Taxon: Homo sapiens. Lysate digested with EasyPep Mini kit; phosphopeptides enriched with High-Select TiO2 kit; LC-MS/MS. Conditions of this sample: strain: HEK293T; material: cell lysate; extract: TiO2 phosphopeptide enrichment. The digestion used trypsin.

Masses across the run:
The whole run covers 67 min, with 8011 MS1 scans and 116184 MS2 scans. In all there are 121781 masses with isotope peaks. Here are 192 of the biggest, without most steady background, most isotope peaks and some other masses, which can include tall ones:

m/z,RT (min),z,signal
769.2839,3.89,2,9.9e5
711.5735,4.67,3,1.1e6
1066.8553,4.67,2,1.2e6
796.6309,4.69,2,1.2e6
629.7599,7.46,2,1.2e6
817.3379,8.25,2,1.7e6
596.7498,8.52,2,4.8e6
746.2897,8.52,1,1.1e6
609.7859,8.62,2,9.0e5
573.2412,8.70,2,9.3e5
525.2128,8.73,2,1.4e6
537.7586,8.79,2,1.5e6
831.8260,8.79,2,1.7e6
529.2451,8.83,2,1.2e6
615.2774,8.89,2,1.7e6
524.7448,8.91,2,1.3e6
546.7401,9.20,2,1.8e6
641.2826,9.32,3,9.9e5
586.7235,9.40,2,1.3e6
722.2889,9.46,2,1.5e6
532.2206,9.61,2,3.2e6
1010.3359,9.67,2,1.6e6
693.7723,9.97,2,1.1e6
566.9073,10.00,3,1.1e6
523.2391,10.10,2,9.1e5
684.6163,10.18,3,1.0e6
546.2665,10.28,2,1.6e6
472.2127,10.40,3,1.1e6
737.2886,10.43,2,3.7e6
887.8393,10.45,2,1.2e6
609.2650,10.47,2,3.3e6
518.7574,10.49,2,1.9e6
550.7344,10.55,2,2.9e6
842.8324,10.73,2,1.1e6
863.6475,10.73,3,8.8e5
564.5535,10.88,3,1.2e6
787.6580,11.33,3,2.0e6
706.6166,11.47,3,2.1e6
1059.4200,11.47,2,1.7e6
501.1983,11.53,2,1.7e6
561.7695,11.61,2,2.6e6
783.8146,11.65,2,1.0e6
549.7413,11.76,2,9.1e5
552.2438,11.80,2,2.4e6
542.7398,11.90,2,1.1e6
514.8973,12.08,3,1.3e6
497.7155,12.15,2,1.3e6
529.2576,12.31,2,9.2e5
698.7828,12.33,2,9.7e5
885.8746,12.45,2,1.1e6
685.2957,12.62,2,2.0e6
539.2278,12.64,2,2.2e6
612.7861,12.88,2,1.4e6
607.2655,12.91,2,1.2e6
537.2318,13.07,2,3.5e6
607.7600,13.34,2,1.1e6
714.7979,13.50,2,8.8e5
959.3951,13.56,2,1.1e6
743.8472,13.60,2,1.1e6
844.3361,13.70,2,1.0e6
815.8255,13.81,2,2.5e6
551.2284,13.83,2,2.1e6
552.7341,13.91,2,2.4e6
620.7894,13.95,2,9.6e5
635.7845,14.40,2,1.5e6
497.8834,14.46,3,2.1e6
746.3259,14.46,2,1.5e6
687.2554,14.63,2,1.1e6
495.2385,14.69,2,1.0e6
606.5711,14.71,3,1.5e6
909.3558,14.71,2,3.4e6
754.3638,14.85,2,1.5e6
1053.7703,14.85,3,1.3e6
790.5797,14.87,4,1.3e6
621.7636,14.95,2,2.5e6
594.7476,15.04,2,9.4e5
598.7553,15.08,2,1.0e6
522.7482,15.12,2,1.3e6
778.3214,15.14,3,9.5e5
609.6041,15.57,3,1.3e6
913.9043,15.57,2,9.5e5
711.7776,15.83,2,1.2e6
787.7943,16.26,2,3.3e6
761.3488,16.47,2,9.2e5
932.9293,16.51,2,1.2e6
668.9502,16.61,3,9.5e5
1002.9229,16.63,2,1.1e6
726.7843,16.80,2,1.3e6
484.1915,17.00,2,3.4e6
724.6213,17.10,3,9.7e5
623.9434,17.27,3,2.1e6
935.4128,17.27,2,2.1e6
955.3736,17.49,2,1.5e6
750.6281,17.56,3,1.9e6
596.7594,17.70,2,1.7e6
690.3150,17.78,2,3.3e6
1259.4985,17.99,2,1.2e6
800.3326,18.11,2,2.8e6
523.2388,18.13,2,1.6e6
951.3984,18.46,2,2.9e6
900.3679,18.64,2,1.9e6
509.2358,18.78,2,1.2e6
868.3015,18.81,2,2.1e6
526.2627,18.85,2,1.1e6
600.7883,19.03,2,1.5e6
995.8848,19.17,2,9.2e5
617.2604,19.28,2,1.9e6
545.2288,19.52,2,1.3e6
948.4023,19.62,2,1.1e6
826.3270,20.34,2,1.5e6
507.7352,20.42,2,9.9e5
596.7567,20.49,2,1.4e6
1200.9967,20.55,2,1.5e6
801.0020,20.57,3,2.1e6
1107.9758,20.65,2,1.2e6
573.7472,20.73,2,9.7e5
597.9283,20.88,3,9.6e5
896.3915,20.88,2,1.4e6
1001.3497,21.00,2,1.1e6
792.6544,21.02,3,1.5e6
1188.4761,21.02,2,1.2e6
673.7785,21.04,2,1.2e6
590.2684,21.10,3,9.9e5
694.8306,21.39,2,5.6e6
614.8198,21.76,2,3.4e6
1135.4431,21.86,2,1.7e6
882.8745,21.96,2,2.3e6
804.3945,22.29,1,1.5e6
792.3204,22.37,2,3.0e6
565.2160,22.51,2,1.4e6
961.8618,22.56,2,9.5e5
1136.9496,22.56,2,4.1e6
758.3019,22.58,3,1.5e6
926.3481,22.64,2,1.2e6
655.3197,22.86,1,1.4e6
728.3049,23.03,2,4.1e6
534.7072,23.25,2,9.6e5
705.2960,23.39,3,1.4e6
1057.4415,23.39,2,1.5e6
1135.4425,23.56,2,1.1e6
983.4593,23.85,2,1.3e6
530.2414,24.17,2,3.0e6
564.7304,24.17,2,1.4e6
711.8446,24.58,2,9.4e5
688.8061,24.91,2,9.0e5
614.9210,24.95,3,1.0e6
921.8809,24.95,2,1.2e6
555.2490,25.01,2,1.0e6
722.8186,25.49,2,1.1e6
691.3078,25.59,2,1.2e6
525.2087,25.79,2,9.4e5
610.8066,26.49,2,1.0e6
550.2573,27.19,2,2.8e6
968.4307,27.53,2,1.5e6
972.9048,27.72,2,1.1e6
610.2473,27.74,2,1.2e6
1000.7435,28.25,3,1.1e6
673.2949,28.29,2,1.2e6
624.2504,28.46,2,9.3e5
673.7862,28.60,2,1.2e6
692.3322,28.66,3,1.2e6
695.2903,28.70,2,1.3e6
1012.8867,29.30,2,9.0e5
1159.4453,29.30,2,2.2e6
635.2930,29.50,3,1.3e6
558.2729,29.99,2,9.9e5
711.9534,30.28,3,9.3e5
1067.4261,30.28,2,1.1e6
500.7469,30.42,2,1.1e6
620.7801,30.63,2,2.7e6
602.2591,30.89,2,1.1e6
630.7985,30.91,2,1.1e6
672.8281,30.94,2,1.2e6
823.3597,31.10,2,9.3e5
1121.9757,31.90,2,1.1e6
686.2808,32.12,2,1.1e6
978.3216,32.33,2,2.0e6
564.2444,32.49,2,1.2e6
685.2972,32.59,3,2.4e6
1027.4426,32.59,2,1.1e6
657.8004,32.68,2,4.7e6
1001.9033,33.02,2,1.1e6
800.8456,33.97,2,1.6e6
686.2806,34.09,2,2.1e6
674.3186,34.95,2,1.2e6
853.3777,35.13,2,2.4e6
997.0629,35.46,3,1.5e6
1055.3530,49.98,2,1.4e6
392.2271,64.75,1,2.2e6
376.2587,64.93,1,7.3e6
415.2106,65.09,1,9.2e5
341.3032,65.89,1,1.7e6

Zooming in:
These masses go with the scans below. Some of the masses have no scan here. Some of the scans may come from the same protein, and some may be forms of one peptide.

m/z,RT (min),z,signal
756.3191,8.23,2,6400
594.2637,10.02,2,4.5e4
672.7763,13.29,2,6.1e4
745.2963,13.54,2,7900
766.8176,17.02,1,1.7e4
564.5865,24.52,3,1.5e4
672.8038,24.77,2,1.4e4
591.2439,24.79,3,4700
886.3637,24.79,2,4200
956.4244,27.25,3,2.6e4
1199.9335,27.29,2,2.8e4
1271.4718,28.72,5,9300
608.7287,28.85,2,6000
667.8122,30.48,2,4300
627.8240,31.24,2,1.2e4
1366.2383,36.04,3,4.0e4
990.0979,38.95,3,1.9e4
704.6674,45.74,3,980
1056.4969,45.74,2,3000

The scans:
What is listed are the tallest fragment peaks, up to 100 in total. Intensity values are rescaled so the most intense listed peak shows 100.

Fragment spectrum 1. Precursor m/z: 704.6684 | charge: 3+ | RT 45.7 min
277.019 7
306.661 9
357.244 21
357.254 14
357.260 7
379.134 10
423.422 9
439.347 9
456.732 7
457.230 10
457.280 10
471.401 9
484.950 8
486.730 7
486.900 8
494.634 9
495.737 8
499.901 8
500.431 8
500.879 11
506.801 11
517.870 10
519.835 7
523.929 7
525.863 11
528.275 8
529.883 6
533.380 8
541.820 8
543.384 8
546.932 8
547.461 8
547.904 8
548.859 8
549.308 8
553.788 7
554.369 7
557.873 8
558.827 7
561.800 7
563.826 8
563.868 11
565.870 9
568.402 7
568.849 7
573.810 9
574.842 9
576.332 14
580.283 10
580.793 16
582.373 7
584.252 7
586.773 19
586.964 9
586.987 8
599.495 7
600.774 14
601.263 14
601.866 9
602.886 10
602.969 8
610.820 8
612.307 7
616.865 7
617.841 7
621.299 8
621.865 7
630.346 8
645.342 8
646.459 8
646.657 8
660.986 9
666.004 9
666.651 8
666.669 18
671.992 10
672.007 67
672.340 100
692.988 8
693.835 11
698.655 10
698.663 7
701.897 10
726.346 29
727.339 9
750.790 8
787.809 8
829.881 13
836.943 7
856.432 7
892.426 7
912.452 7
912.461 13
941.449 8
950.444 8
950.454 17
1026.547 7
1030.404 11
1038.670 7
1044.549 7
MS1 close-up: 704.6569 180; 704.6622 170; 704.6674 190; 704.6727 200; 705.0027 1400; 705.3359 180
Best candidate: DPEDRIPS(+79.97)PLGY(+79.97)AAIPIK - 0.90
Explained peaks: y3 (357.254) | y8²⁺ (456.732) | y10²⁺ (561.800) | b11-H3PO4²⁺ (580.283) | b10²⁺ (600.774) | prec-H3PO4³⁺ (672.007) | prec-H3PO4³⁺ M+1 (672.340) | y12²⁺ (693.835) | prec-H2O³⁺ (698.663) | b6 (726.346) | b12²⁺ (750.790) | y15-H3PO4²⁺ (836.943) | b8-H3PO4 (892.426) | y8 (912.461) | y16-H2O²⁺ (941.449) | y16²⁺ (950.454)

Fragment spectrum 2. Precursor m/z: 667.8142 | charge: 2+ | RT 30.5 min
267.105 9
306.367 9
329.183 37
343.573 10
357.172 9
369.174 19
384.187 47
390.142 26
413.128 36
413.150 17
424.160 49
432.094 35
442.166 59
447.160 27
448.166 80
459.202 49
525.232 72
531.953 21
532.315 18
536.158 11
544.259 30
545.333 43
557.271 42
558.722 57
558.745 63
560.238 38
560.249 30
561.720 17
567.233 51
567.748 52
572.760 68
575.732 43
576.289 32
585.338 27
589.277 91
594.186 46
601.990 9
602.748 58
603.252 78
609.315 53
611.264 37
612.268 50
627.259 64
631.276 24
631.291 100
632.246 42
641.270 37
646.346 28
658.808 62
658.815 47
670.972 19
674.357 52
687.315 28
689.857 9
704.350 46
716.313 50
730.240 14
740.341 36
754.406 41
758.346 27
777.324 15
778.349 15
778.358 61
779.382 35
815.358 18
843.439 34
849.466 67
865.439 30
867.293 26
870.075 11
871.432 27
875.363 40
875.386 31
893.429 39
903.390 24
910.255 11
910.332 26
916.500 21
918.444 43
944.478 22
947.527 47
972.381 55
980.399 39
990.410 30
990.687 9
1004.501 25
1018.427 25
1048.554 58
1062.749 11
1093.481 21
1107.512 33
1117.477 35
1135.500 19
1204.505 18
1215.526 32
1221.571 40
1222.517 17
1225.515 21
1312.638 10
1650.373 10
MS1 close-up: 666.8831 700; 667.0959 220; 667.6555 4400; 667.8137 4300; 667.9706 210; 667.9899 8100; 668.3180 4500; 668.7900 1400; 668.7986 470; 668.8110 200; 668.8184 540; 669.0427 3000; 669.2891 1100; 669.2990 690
Best candidate: LSQNNFALGY(+79.97)K - 0.99
Explained peaks: b3 (329.183) | y2 (390.142) | y3 (447.160) | b5 (557.271) | y4 (560.249) | y9²⁺ (567.748) | y10-NH3²⁺ (602.748) | y10-NH3²⁺ M+1 (603.252) | y10²⁺ (611.264) | y5 (631.291) | prec-H2O²⁺ (658.808) | b6-NH3 (687.315) | b7-NH3 (758.346) | y6 (778.358) | b8-NH3 (871.432) | y7-NH3 (875.363) | y9-NH3 (1117.477) | y10-NH3 (1204.505)

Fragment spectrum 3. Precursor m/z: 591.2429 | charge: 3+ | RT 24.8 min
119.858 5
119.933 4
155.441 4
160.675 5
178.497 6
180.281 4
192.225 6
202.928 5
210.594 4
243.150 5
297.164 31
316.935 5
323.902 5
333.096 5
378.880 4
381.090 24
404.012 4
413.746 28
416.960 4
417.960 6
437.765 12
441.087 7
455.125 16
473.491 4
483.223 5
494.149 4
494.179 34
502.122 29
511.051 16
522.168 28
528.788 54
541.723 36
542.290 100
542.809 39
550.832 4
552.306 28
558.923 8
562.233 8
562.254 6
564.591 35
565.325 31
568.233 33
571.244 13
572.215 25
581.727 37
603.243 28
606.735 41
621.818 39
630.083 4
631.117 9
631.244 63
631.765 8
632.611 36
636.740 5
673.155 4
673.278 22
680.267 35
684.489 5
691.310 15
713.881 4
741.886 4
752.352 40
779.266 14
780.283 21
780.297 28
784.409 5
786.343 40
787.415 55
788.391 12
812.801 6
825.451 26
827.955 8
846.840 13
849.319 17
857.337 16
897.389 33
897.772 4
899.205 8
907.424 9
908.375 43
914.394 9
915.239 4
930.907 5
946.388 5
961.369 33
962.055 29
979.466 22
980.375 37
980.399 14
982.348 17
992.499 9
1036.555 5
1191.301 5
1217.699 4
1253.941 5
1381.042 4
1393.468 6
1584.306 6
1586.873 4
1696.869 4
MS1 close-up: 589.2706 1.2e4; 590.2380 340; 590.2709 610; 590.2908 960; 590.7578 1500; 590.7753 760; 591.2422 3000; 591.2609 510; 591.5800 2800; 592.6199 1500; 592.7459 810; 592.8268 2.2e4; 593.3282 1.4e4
Best candidate: HY(+79.97)LHPEEPEY(+79.97)LGK - 0.98
Explained peaks: b2 (381.090) | b3 (494.179) | y9-H2O²⁺ (562.233) | y9²⁺ (571.244) | a4 (603.243) | b9²⁺ (606.735) | b4 (631.244) | y6 (786.343) | b6 (857.337) | y7-H2O (897.389)

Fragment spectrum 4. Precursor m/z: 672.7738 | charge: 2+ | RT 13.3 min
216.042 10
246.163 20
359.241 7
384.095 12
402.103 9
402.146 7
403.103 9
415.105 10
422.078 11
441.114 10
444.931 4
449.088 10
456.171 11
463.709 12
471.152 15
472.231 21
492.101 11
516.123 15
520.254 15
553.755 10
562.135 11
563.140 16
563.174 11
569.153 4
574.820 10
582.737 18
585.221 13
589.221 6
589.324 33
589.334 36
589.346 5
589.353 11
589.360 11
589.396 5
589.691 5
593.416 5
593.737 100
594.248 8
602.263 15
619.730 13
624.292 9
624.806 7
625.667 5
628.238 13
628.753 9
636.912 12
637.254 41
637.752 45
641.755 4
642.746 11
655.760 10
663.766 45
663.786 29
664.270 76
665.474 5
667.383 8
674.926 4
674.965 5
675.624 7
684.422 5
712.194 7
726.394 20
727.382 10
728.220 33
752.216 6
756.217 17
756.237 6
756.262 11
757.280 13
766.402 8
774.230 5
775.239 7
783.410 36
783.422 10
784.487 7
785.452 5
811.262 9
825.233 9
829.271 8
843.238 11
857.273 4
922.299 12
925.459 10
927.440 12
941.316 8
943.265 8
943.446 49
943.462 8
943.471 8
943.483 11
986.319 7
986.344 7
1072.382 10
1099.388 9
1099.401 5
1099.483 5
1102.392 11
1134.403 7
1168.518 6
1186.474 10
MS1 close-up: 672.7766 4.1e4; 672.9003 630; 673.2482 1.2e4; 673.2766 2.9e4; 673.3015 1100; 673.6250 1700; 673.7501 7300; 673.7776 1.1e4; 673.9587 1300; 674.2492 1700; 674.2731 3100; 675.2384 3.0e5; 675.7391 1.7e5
Best candidate: ASY(+79.97)C(+57.02)GHTEIAR - 0.99
Explained peaks: Imm-Y(ph) (216.042) | y3 (359.241) | b3-H2O (384.095) | b3 (402.103) | int(C(+57.02)GHT) (456.171) | y8-NH3²⁺ (463.709) | y8²⁺ (472.231) | b4 (562.135) | y9-NH3²⁺ (585.221) | y5 (589.334) | y9²⁺ (593.737) | y10-H2O²⁺ (628.238) | y10-NH3²⁺ (628.753) | y10²⁺ (637.254) | y10²⁺ M+1 (637.752) | prec-H2O²⁺ (663.766) | prec-NH3²⁺ (664.270) | y6 (726.394) | a6 (728.220) | b6 (756.217) | y7 (783.410) | a7 (829.271) | b7 (857.273) | y8 (943.446) | b8 (986.319) | b9 (1099.388) | y9 (1186.474)

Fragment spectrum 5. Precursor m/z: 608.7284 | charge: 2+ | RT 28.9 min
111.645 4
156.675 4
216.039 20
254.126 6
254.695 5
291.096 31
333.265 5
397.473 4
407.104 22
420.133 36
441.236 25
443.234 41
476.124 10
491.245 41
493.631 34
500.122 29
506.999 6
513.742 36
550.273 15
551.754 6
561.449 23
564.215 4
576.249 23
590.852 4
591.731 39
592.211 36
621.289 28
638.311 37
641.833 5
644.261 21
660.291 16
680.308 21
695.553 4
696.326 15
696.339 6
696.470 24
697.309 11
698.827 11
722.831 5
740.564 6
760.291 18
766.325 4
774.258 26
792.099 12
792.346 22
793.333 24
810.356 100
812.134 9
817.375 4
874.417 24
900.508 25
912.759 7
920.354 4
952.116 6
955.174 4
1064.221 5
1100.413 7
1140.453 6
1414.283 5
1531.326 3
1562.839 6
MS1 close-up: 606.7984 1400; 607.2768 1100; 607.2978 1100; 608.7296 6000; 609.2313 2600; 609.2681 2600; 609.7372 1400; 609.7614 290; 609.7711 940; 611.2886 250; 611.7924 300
Best candidate: YY(+79.97)DGFMGQR - 0.55; else Y(+79.97)YDGFMGQR - 0.35
Explained peaks for the first candidate: b2 (407.104) | y4 (491.245) | y5-NH3 (621.289) | y5 (638.311) | y7-H2O (792.346) | y7-NH3 (793.333) | y7 (810.356)

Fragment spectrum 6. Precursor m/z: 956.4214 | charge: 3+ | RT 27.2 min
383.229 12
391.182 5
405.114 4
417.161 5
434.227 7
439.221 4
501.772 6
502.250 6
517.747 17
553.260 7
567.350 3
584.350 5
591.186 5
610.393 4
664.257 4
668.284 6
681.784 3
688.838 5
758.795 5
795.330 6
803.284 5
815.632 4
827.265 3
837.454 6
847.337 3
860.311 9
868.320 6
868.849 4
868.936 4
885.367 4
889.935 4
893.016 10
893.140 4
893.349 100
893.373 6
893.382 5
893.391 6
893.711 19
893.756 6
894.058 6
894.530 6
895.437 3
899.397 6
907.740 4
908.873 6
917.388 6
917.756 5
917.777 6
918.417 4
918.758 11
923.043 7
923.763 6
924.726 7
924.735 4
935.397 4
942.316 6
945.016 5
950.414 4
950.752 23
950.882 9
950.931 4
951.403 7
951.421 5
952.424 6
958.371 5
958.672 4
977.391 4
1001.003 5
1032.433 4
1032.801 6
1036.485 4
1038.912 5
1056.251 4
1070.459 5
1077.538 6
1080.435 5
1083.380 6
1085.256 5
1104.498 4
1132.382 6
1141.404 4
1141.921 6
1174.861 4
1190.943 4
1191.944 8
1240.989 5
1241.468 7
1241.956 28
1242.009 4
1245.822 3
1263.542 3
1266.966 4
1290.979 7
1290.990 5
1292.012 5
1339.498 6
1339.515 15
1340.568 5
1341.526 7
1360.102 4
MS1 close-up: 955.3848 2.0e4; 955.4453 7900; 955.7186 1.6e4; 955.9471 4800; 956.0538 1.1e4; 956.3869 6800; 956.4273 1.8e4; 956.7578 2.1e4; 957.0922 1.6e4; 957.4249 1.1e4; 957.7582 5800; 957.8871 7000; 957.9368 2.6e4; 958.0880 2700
Best candidate: EEASLLSHS(+79.97)PGTSNQSQPC(+57.02)S(+79.97)PKPIR - 0.20; else EEASLLSHSPGTSNQS(+79.97)QPC(+57.02)S(+79.97)PKPIR - 0.15; else EEASLLS(+79.97)HSPGTSNQSQPC(+57.02)S(+79.97)PKPIR - 0.10; else EEASLLSHSPGTS(+79.97)NQSQPC(+57.02)S(+79.97)PKPIR - 0.05; else other - 0.50
Explained peaks for the first candidate: b4 (417.161) | y8²⁺ (517.747) | b17-NH3²⁺ (908.873) | b17²⁺ (917.388) | prec-H3PO4³⁺ (923.763) | prec-H2O³⁺ (950.414) | prec-NH3³⁺ (950.752) | b20-H3PO4²⁺ (1080.435) | b22²⁺ (1242.009)

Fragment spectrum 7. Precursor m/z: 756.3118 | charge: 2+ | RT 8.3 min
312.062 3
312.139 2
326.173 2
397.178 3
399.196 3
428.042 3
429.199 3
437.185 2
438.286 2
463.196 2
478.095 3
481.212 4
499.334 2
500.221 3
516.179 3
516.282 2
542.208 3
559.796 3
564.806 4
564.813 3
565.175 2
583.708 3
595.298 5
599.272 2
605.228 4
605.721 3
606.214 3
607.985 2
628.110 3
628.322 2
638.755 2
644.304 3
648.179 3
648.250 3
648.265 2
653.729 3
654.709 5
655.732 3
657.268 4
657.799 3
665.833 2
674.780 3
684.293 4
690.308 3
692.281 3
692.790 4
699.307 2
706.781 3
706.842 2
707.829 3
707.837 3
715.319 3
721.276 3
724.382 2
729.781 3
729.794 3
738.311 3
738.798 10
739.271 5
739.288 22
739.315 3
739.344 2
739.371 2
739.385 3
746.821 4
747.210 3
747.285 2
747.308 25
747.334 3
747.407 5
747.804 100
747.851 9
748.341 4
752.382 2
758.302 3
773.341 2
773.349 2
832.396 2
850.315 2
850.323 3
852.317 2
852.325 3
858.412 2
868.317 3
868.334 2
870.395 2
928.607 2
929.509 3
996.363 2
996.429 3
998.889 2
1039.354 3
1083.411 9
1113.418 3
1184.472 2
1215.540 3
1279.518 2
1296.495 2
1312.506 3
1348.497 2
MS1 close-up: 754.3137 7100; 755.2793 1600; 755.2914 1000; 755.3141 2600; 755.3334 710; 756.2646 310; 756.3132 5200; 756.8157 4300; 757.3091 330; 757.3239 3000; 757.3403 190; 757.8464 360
Best candidate: QAQTSQEPY(+79.97)HDK - 0.99
Explained peaks: y3 (399.196) | y8²⁺ (542.208) | b6 (644.304) | y10-NH3²⁺ (648.250) | y11²⁺ (692.281) | y5-H2O (721.276) | y5 (739.288) | prec-H2O²⁺ (747.308) | prec-NH3²⁺ (747.804) | b7 (773.341) | y6-H2O (850.315) | y6 (868.317) | b8 (870.395) | y7 (996.363) | y8 (1083.411) | b9 (1113.418) | y9 (1184.472) | y10 (1312.506) | b11-NH3 (1348.497)

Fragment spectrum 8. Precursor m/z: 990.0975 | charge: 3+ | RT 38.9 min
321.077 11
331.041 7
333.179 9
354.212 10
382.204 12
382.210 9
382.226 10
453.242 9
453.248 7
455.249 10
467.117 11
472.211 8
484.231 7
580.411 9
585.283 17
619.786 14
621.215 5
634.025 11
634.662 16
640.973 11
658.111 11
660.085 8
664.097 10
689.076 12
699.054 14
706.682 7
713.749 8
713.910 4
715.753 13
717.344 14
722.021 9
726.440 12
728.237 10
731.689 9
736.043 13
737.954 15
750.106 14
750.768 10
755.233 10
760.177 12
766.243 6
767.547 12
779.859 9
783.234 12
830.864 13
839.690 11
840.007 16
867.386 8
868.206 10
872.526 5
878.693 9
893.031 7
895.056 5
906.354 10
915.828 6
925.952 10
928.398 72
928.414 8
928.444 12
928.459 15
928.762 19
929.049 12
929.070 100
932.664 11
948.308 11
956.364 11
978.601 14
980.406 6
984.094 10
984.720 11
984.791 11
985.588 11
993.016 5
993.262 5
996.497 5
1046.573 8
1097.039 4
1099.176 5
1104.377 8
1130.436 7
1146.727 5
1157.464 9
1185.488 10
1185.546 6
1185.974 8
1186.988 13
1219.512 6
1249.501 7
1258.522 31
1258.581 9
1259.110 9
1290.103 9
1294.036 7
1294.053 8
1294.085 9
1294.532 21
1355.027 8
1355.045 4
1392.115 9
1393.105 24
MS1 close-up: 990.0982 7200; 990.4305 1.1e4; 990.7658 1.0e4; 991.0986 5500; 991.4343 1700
Best candidate: GQPVAPY(+79.97)NTTQFLMDDHDQEEPDLK - 0.60; else other - 0.40
Explained peaks: b4 (382.210) | b5 (453.248) | y4-NH3 (455.249) | prec-H2O³⁺ (984.094) | b11-H2O (1219.512) | y20-H2O²⁺ (1249.501) | y20²⁺ (1258.522) | y21²⁺ (1294.036) | y21²⁺ M+1 (1294.532) | b23²⁺ (1355.045) | y23²⁺ (1392.115)

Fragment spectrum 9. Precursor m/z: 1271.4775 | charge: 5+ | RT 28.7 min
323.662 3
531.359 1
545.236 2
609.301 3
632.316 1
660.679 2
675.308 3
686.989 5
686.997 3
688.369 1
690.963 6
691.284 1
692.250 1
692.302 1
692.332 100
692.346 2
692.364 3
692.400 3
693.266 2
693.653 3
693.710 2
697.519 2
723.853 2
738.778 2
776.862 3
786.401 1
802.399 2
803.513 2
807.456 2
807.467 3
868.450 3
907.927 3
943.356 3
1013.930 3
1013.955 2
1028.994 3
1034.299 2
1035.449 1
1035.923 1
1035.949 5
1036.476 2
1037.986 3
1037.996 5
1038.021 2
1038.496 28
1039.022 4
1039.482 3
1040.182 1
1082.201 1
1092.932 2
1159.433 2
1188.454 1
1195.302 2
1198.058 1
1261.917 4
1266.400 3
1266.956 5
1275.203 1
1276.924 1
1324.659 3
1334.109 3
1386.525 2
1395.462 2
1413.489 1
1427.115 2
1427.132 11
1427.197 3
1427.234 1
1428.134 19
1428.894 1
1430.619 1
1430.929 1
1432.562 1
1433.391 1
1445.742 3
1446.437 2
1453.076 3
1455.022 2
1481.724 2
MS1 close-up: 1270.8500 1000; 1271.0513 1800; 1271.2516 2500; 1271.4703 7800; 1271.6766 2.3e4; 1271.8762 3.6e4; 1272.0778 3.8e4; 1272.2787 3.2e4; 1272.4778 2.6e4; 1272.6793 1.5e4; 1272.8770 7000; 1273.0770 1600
Best candidate: unknown

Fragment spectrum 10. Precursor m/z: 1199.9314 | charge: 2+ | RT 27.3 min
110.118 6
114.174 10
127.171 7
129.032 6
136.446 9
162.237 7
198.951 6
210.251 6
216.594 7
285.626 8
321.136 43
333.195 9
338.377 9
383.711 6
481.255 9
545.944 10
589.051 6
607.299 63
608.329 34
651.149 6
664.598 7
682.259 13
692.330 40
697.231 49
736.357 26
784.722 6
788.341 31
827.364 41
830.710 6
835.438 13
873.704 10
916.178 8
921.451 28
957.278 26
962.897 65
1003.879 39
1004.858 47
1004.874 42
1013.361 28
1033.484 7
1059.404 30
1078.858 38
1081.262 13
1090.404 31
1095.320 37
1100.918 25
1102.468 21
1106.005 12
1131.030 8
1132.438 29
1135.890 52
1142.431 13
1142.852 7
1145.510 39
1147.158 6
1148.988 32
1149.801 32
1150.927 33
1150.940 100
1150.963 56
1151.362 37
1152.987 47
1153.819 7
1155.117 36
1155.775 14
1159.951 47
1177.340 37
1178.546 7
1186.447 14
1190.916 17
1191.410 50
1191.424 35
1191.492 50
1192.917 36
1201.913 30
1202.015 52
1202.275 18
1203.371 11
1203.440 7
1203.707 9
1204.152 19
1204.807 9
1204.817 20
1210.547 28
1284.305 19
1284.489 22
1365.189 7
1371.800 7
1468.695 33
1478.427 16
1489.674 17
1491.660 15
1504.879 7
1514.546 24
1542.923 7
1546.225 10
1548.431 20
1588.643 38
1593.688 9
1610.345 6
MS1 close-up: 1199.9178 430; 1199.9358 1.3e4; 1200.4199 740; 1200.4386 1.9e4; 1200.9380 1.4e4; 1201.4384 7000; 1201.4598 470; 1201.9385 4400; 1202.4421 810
Best candidate: YGGDSDHPS(+79.97)DGET(+79.97)SVQPMMTK - 0.40; else YGGDS(+79.97)DHPSDGET(+79.97)SVQPMMTK - 0.30; else YGGDSDHPS(+79.97)DGETS(+79.97)VQPMMTK - 0.10; else YGGDS(+79.97)DHPSDGETS(+79.97)VQPMMTK - 0.10
Explained peaks for the first candidate: y5 (607.299) | y8 (921.451) | y17²⁺ (1003.879) | b10-H3PO4 (1013.361) | y9 (1102.468) | prec-H3PO4²⁺ (1150.940) | prec-H2O²⁺ (1190.916) | prec-NH3²⁺ (1191.424) | b13 (1478.427)

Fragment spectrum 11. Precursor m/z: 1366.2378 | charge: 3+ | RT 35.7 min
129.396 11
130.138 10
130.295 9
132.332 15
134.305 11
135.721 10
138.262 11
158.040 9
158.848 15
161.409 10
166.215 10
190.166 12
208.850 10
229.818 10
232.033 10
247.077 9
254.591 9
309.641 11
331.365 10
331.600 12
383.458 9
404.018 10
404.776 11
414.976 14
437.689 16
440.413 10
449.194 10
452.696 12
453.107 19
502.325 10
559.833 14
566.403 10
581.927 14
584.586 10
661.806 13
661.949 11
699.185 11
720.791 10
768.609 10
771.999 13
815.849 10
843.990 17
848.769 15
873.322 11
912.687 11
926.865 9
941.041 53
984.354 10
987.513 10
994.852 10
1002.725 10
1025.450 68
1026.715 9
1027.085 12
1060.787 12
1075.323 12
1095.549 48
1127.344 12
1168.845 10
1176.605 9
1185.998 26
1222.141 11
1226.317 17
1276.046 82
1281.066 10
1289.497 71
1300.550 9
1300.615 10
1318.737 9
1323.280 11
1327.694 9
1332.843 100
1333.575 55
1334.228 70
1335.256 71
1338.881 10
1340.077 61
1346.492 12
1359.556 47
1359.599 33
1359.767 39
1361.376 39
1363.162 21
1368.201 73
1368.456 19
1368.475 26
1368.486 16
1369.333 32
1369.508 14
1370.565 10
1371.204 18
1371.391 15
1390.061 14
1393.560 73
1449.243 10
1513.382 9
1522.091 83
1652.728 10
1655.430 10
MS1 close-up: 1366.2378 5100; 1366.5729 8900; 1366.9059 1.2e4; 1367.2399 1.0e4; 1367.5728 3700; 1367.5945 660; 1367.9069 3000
Best candidate: unidentified

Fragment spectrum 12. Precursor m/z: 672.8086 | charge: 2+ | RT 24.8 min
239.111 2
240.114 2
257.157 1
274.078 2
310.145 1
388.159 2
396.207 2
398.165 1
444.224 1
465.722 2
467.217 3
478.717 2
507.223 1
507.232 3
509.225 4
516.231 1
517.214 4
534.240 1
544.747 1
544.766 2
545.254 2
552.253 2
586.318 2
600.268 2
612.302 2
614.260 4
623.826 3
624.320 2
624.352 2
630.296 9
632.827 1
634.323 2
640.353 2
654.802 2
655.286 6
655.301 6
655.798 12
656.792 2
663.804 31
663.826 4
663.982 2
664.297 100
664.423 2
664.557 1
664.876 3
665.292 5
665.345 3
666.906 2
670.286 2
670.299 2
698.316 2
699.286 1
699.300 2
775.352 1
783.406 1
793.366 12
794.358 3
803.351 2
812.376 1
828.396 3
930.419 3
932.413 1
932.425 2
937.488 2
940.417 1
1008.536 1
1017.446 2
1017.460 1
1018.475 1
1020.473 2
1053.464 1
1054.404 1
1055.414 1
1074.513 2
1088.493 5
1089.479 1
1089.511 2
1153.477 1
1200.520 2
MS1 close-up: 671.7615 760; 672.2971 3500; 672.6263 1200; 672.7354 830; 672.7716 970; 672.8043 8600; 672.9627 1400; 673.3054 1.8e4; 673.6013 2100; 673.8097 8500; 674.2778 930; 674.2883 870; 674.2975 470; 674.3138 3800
Best candidate: QQASHYLY(+79.97)VR - 0.99
Explained peaks: b2-H2O (239.111) | y2-NH3 (257.157) | int(SHY) (388.159) | b4-NH3 (398.165) | y6²⁺ (465.722) | y7²⁺ (509.225) | y3 (517.214) | b5-H2O (534.240) | y8²⁺ (544.747) | b5 (552.253) | y9-NH3²⁺ (600.268) | prec-H3PO4²⁺ (623.826) | y4 (630.296) | prec-H2O²⁺ (663.804) | prec-NH3²⁺ (664.297) | y5 (793.366) | b7 (828.396) | y6 (930.419) | y7 (1017.460) | b8-NH3 (1054.404) | b8-NH3 M+1 (1055.414) | y8 (1088.493) | b9-NH3 (1153.477)

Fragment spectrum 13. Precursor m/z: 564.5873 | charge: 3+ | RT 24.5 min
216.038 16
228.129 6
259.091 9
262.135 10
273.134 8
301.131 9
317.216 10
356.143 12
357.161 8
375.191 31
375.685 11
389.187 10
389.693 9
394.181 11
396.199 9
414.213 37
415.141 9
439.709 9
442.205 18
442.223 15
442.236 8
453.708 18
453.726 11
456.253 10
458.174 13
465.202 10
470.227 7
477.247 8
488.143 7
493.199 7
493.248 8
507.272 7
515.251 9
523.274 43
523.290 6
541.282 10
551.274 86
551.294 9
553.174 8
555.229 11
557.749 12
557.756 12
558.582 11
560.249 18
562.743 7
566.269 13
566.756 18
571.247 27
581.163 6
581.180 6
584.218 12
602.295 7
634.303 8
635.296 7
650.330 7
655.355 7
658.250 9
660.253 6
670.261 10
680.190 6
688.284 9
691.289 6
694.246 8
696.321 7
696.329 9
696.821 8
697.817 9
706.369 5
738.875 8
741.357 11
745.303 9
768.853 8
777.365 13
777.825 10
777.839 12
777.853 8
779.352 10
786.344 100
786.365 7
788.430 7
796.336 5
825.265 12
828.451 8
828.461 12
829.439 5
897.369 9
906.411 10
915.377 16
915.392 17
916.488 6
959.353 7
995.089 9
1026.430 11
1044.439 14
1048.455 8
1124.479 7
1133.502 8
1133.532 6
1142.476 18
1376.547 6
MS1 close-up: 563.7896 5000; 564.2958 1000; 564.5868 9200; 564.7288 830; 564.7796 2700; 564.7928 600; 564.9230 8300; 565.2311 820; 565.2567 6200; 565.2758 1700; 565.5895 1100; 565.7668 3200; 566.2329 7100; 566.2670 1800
Against scan 3, this peptide measures about 79.97 Da lighter. Shared peaks include that scan's y6 and y9²⁺. Moved by the same mass, divided by the ion's charge: scan 3's b2 to 301.131, b3 to 414.213, b4 to 551.274, b6 to 777.365, b9²⁺ to 566.756.
Best candidate: HYLHPEEPEY(+79.97)LGK - 0.99
Explained peaks: a2 (273.134) | b2 (301.131) | y3 (317.216) | int(PEE) (356.143) | b6²⁺ (389.187) | b3-H2O (396.199) | b3 (414.213) | b7²⁺ (453.708) | int(LHPE) (477.247) | b4 (551.274) | b9-H2O²⁺ (557.749) | prec-H2O³⁺ (558.582) | y4 (560.249) | b9²⁺ (566.756) | y9²⁺ (571.247) | b10²⁺ (688.284) | y11²⁺ (696.321) | y11²⁺ M+1 (696.821) | y12-H2O²⁺ (768.853) | b6 (777.365) | y12²⁺ (777.853) | y6 (786.344) | int(PEEPEY(+79.97)) (825.265) | y7-H2O (897.369) | b7 (906.411) | y7 (915.392) | y8-H2O (1026.430) | y8 (1044.439)

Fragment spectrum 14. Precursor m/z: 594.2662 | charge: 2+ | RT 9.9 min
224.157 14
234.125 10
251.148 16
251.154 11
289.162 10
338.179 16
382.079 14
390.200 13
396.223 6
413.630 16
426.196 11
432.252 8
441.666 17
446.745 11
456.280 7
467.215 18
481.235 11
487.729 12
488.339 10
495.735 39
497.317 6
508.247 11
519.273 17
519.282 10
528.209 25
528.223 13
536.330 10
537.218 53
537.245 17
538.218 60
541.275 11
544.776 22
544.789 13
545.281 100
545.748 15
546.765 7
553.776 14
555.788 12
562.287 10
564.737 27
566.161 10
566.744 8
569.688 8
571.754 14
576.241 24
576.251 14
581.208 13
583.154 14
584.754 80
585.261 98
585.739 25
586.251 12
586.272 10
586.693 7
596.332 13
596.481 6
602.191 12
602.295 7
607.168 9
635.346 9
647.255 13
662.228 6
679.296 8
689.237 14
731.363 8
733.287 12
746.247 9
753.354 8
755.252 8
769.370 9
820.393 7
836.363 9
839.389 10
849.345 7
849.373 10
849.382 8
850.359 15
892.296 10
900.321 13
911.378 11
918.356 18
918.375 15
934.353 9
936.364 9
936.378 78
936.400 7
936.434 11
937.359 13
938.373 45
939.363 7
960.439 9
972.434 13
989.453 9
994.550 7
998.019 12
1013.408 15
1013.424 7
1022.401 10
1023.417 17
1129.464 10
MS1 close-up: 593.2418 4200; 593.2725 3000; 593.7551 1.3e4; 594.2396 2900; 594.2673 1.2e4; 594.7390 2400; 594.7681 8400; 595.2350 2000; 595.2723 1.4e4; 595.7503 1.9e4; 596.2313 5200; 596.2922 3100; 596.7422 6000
Best candidate: RPGTEAASY(+79.97)R - 0.35; else LHSY(+79.97)SSPSTK at M+1 - 0.30; else RPGTEAAS(+79.97)YR - 0.05; else other - 0.30
Explained peaks for the first candidate: b5 (541.275) | prec-H3PO4²⁺ (545.281) | prec-H2O²⁺ (585.261) | prec-NH3²⁺ (585.739) | y5 (647.255) | b8-NH3 (753.354) | y8 (934.353) | b9 (1013.408)

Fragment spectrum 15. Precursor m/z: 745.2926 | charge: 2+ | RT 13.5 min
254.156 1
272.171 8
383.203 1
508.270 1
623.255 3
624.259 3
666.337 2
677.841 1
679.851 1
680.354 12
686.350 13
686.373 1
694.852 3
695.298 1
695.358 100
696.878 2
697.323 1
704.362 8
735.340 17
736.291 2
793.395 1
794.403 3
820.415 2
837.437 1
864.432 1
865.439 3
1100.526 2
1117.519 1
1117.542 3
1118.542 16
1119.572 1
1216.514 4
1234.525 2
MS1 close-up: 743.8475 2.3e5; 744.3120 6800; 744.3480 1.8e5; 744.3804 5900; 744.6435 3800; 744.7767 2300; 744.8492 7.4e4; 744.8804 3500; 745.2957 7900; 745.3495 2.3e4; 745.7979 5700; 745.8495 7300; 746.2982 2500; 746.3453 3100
Best candidate: S(+79.97)QGQHWYSSSDK - 0.25; else SQGQHWYSSS(+79.97)DK - 0.10; else SQGQHWYS(+79.97)SSDK - 0.10; else SQGQHWYSS(+79.97)SDK - 0.10; else other - 0.45
Explained peaks for the first candidate: b11-H3PO4²⁺ (623.255) | prec-H2O²⁺ (736.291)

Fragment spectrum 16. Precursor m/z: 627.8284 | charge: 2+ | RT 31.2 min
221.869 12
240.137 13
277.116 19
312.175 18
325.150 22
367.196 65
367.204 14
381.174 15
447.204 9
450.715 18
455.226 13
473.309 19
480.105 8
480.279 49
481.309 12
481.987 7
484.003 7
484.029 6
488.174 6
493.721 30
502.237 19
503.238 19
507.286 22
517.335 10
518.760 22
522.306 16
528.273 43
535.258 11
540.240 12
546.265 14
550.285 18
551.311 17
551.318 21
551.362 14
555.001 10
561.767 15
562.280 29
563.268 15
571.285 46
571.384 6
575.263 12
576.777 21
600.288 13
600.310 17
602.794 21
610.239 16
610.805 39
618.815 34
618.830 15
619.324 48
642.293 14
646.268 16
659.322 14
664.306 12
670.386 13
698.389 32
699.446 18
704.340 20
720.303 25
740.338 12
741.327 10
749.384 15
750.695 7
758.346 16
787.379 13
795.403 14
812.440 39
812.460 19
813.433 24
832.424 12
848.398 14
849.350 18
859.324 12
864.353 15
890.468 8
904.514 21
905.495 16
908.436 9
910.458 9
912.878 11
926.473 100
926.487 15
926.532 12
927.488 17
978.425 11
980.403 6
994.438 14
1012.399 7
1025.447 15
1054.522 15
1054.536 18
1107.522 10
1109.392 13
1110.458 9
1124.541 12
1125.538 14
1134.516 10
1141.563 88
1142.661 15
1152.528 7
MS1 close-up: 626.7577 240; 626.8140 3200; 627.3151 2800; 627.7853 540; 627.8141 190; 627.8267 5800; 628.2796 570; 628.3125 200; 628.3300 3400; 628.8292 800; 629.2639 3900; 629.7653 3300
Relative to scan 2, the neutral mass is about 79.97 Da lighter. Shifted by that mass, divided by the ion's charge: scan 2's y3 to 367.196, y4 to 480.279, y5 to 551.318, y6 to 698.389, y10²⁺ to 571.285.
Best candidate: LSQNNFALGYK - 0.99
Explained peaks: y3 (367.196) | y8-NH3²⁺ (455.226) | y4 (480.279) | b5-NH3 (540.240) | y5 (551.318) | y10-H2O²⁺ (562.280) | y10²⁺ (571.285) | prec-H2O²⁺ (618.815) | prec-NH3²⁺ (619.324) | y6 (698.389) | b6 (704.340) | b7-NH3 (758.346) | y7-NH3 (795.403) | y7 (812.440) | y8 (926.473) | y9 (1054.536) | y10-NH3 (1124.541) | y10-NH3 M+1 (1125.538) | y10 (1141.563)

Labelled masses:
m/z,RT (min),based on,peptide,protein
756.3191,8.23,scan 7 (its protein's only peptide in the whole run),QAQTSQEPY(+79.97)HDK,LEF1 (rests on one peptide)
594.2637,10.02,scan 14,RPGTEAASY(+79.97)R (only a guess),"CEP170B, if the peptide is right"
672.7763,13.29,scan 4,ASY(+79.97)C(+57.02)GHTEIAR,ANKRD39
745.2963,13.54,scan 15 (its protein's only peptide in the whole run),S(+79.97)QGQHWYSSSDK (only a guess),"CASP10, if the peptide is right (rests on one peptide)"
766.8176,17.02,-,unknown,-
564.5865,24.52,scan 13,HYLHPEEPEY(+79.97)LGK,CAMSAP1
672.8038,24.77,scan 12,QQASHYLY(+79.97)VR,RRP7A
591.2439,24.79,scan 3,HY(+79.97)LHPEEPEY(+79.97)LGK,CAMSAP1
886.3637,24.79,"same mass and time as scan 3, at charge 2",HY(+79.97)LHPEEPEY(+79.97)LGK,CAMSAP1
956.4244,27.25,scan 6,EEASLLSHS(+79.97)PGTSNQSQPC(+57.02)S(+79.97)PKPIR (only a guess),"PCIF1, if the peptide is right"
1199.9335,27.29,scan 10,YGGDSDHPS(+79.97)DGET(+79.97)SVQPMMTK (site uncertain),DGCR8
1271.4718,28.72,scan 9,unknown,-
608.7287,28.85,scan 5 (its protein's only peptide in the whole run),YY(+79.97)DGFMGQR (site uncertain),RPTOR (rests on one peptide)
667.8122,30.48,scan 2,LSQNNFALGY(+79.97)K,VDAC3
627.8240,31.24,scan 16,LSQNNFALGYK,VDAC3
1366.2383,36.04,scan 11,unknown,-
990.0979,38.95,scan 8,GQPVAPY(+79.97)NTTQFLMDDHDQEEPDLK (uncertain),"HEXIM1, if the peptide is right"
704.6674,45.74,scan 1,DPEDRIPS(+79.97)PLGY(+79.97)AAIPIK,RRP7A
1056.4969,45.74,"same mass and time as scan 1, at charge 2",DPEDRIPS(+79.97)PLGY(+79.97)AAIPIK,RRP7A

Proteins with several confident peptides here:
- Scans 1 and 12: 2 peptides of Ribosomal RNA-processing protein 7 homolog A (RRP7A, Q9Y3A4). These scans cover residues 12-29 and 34-43 of its 280 residues.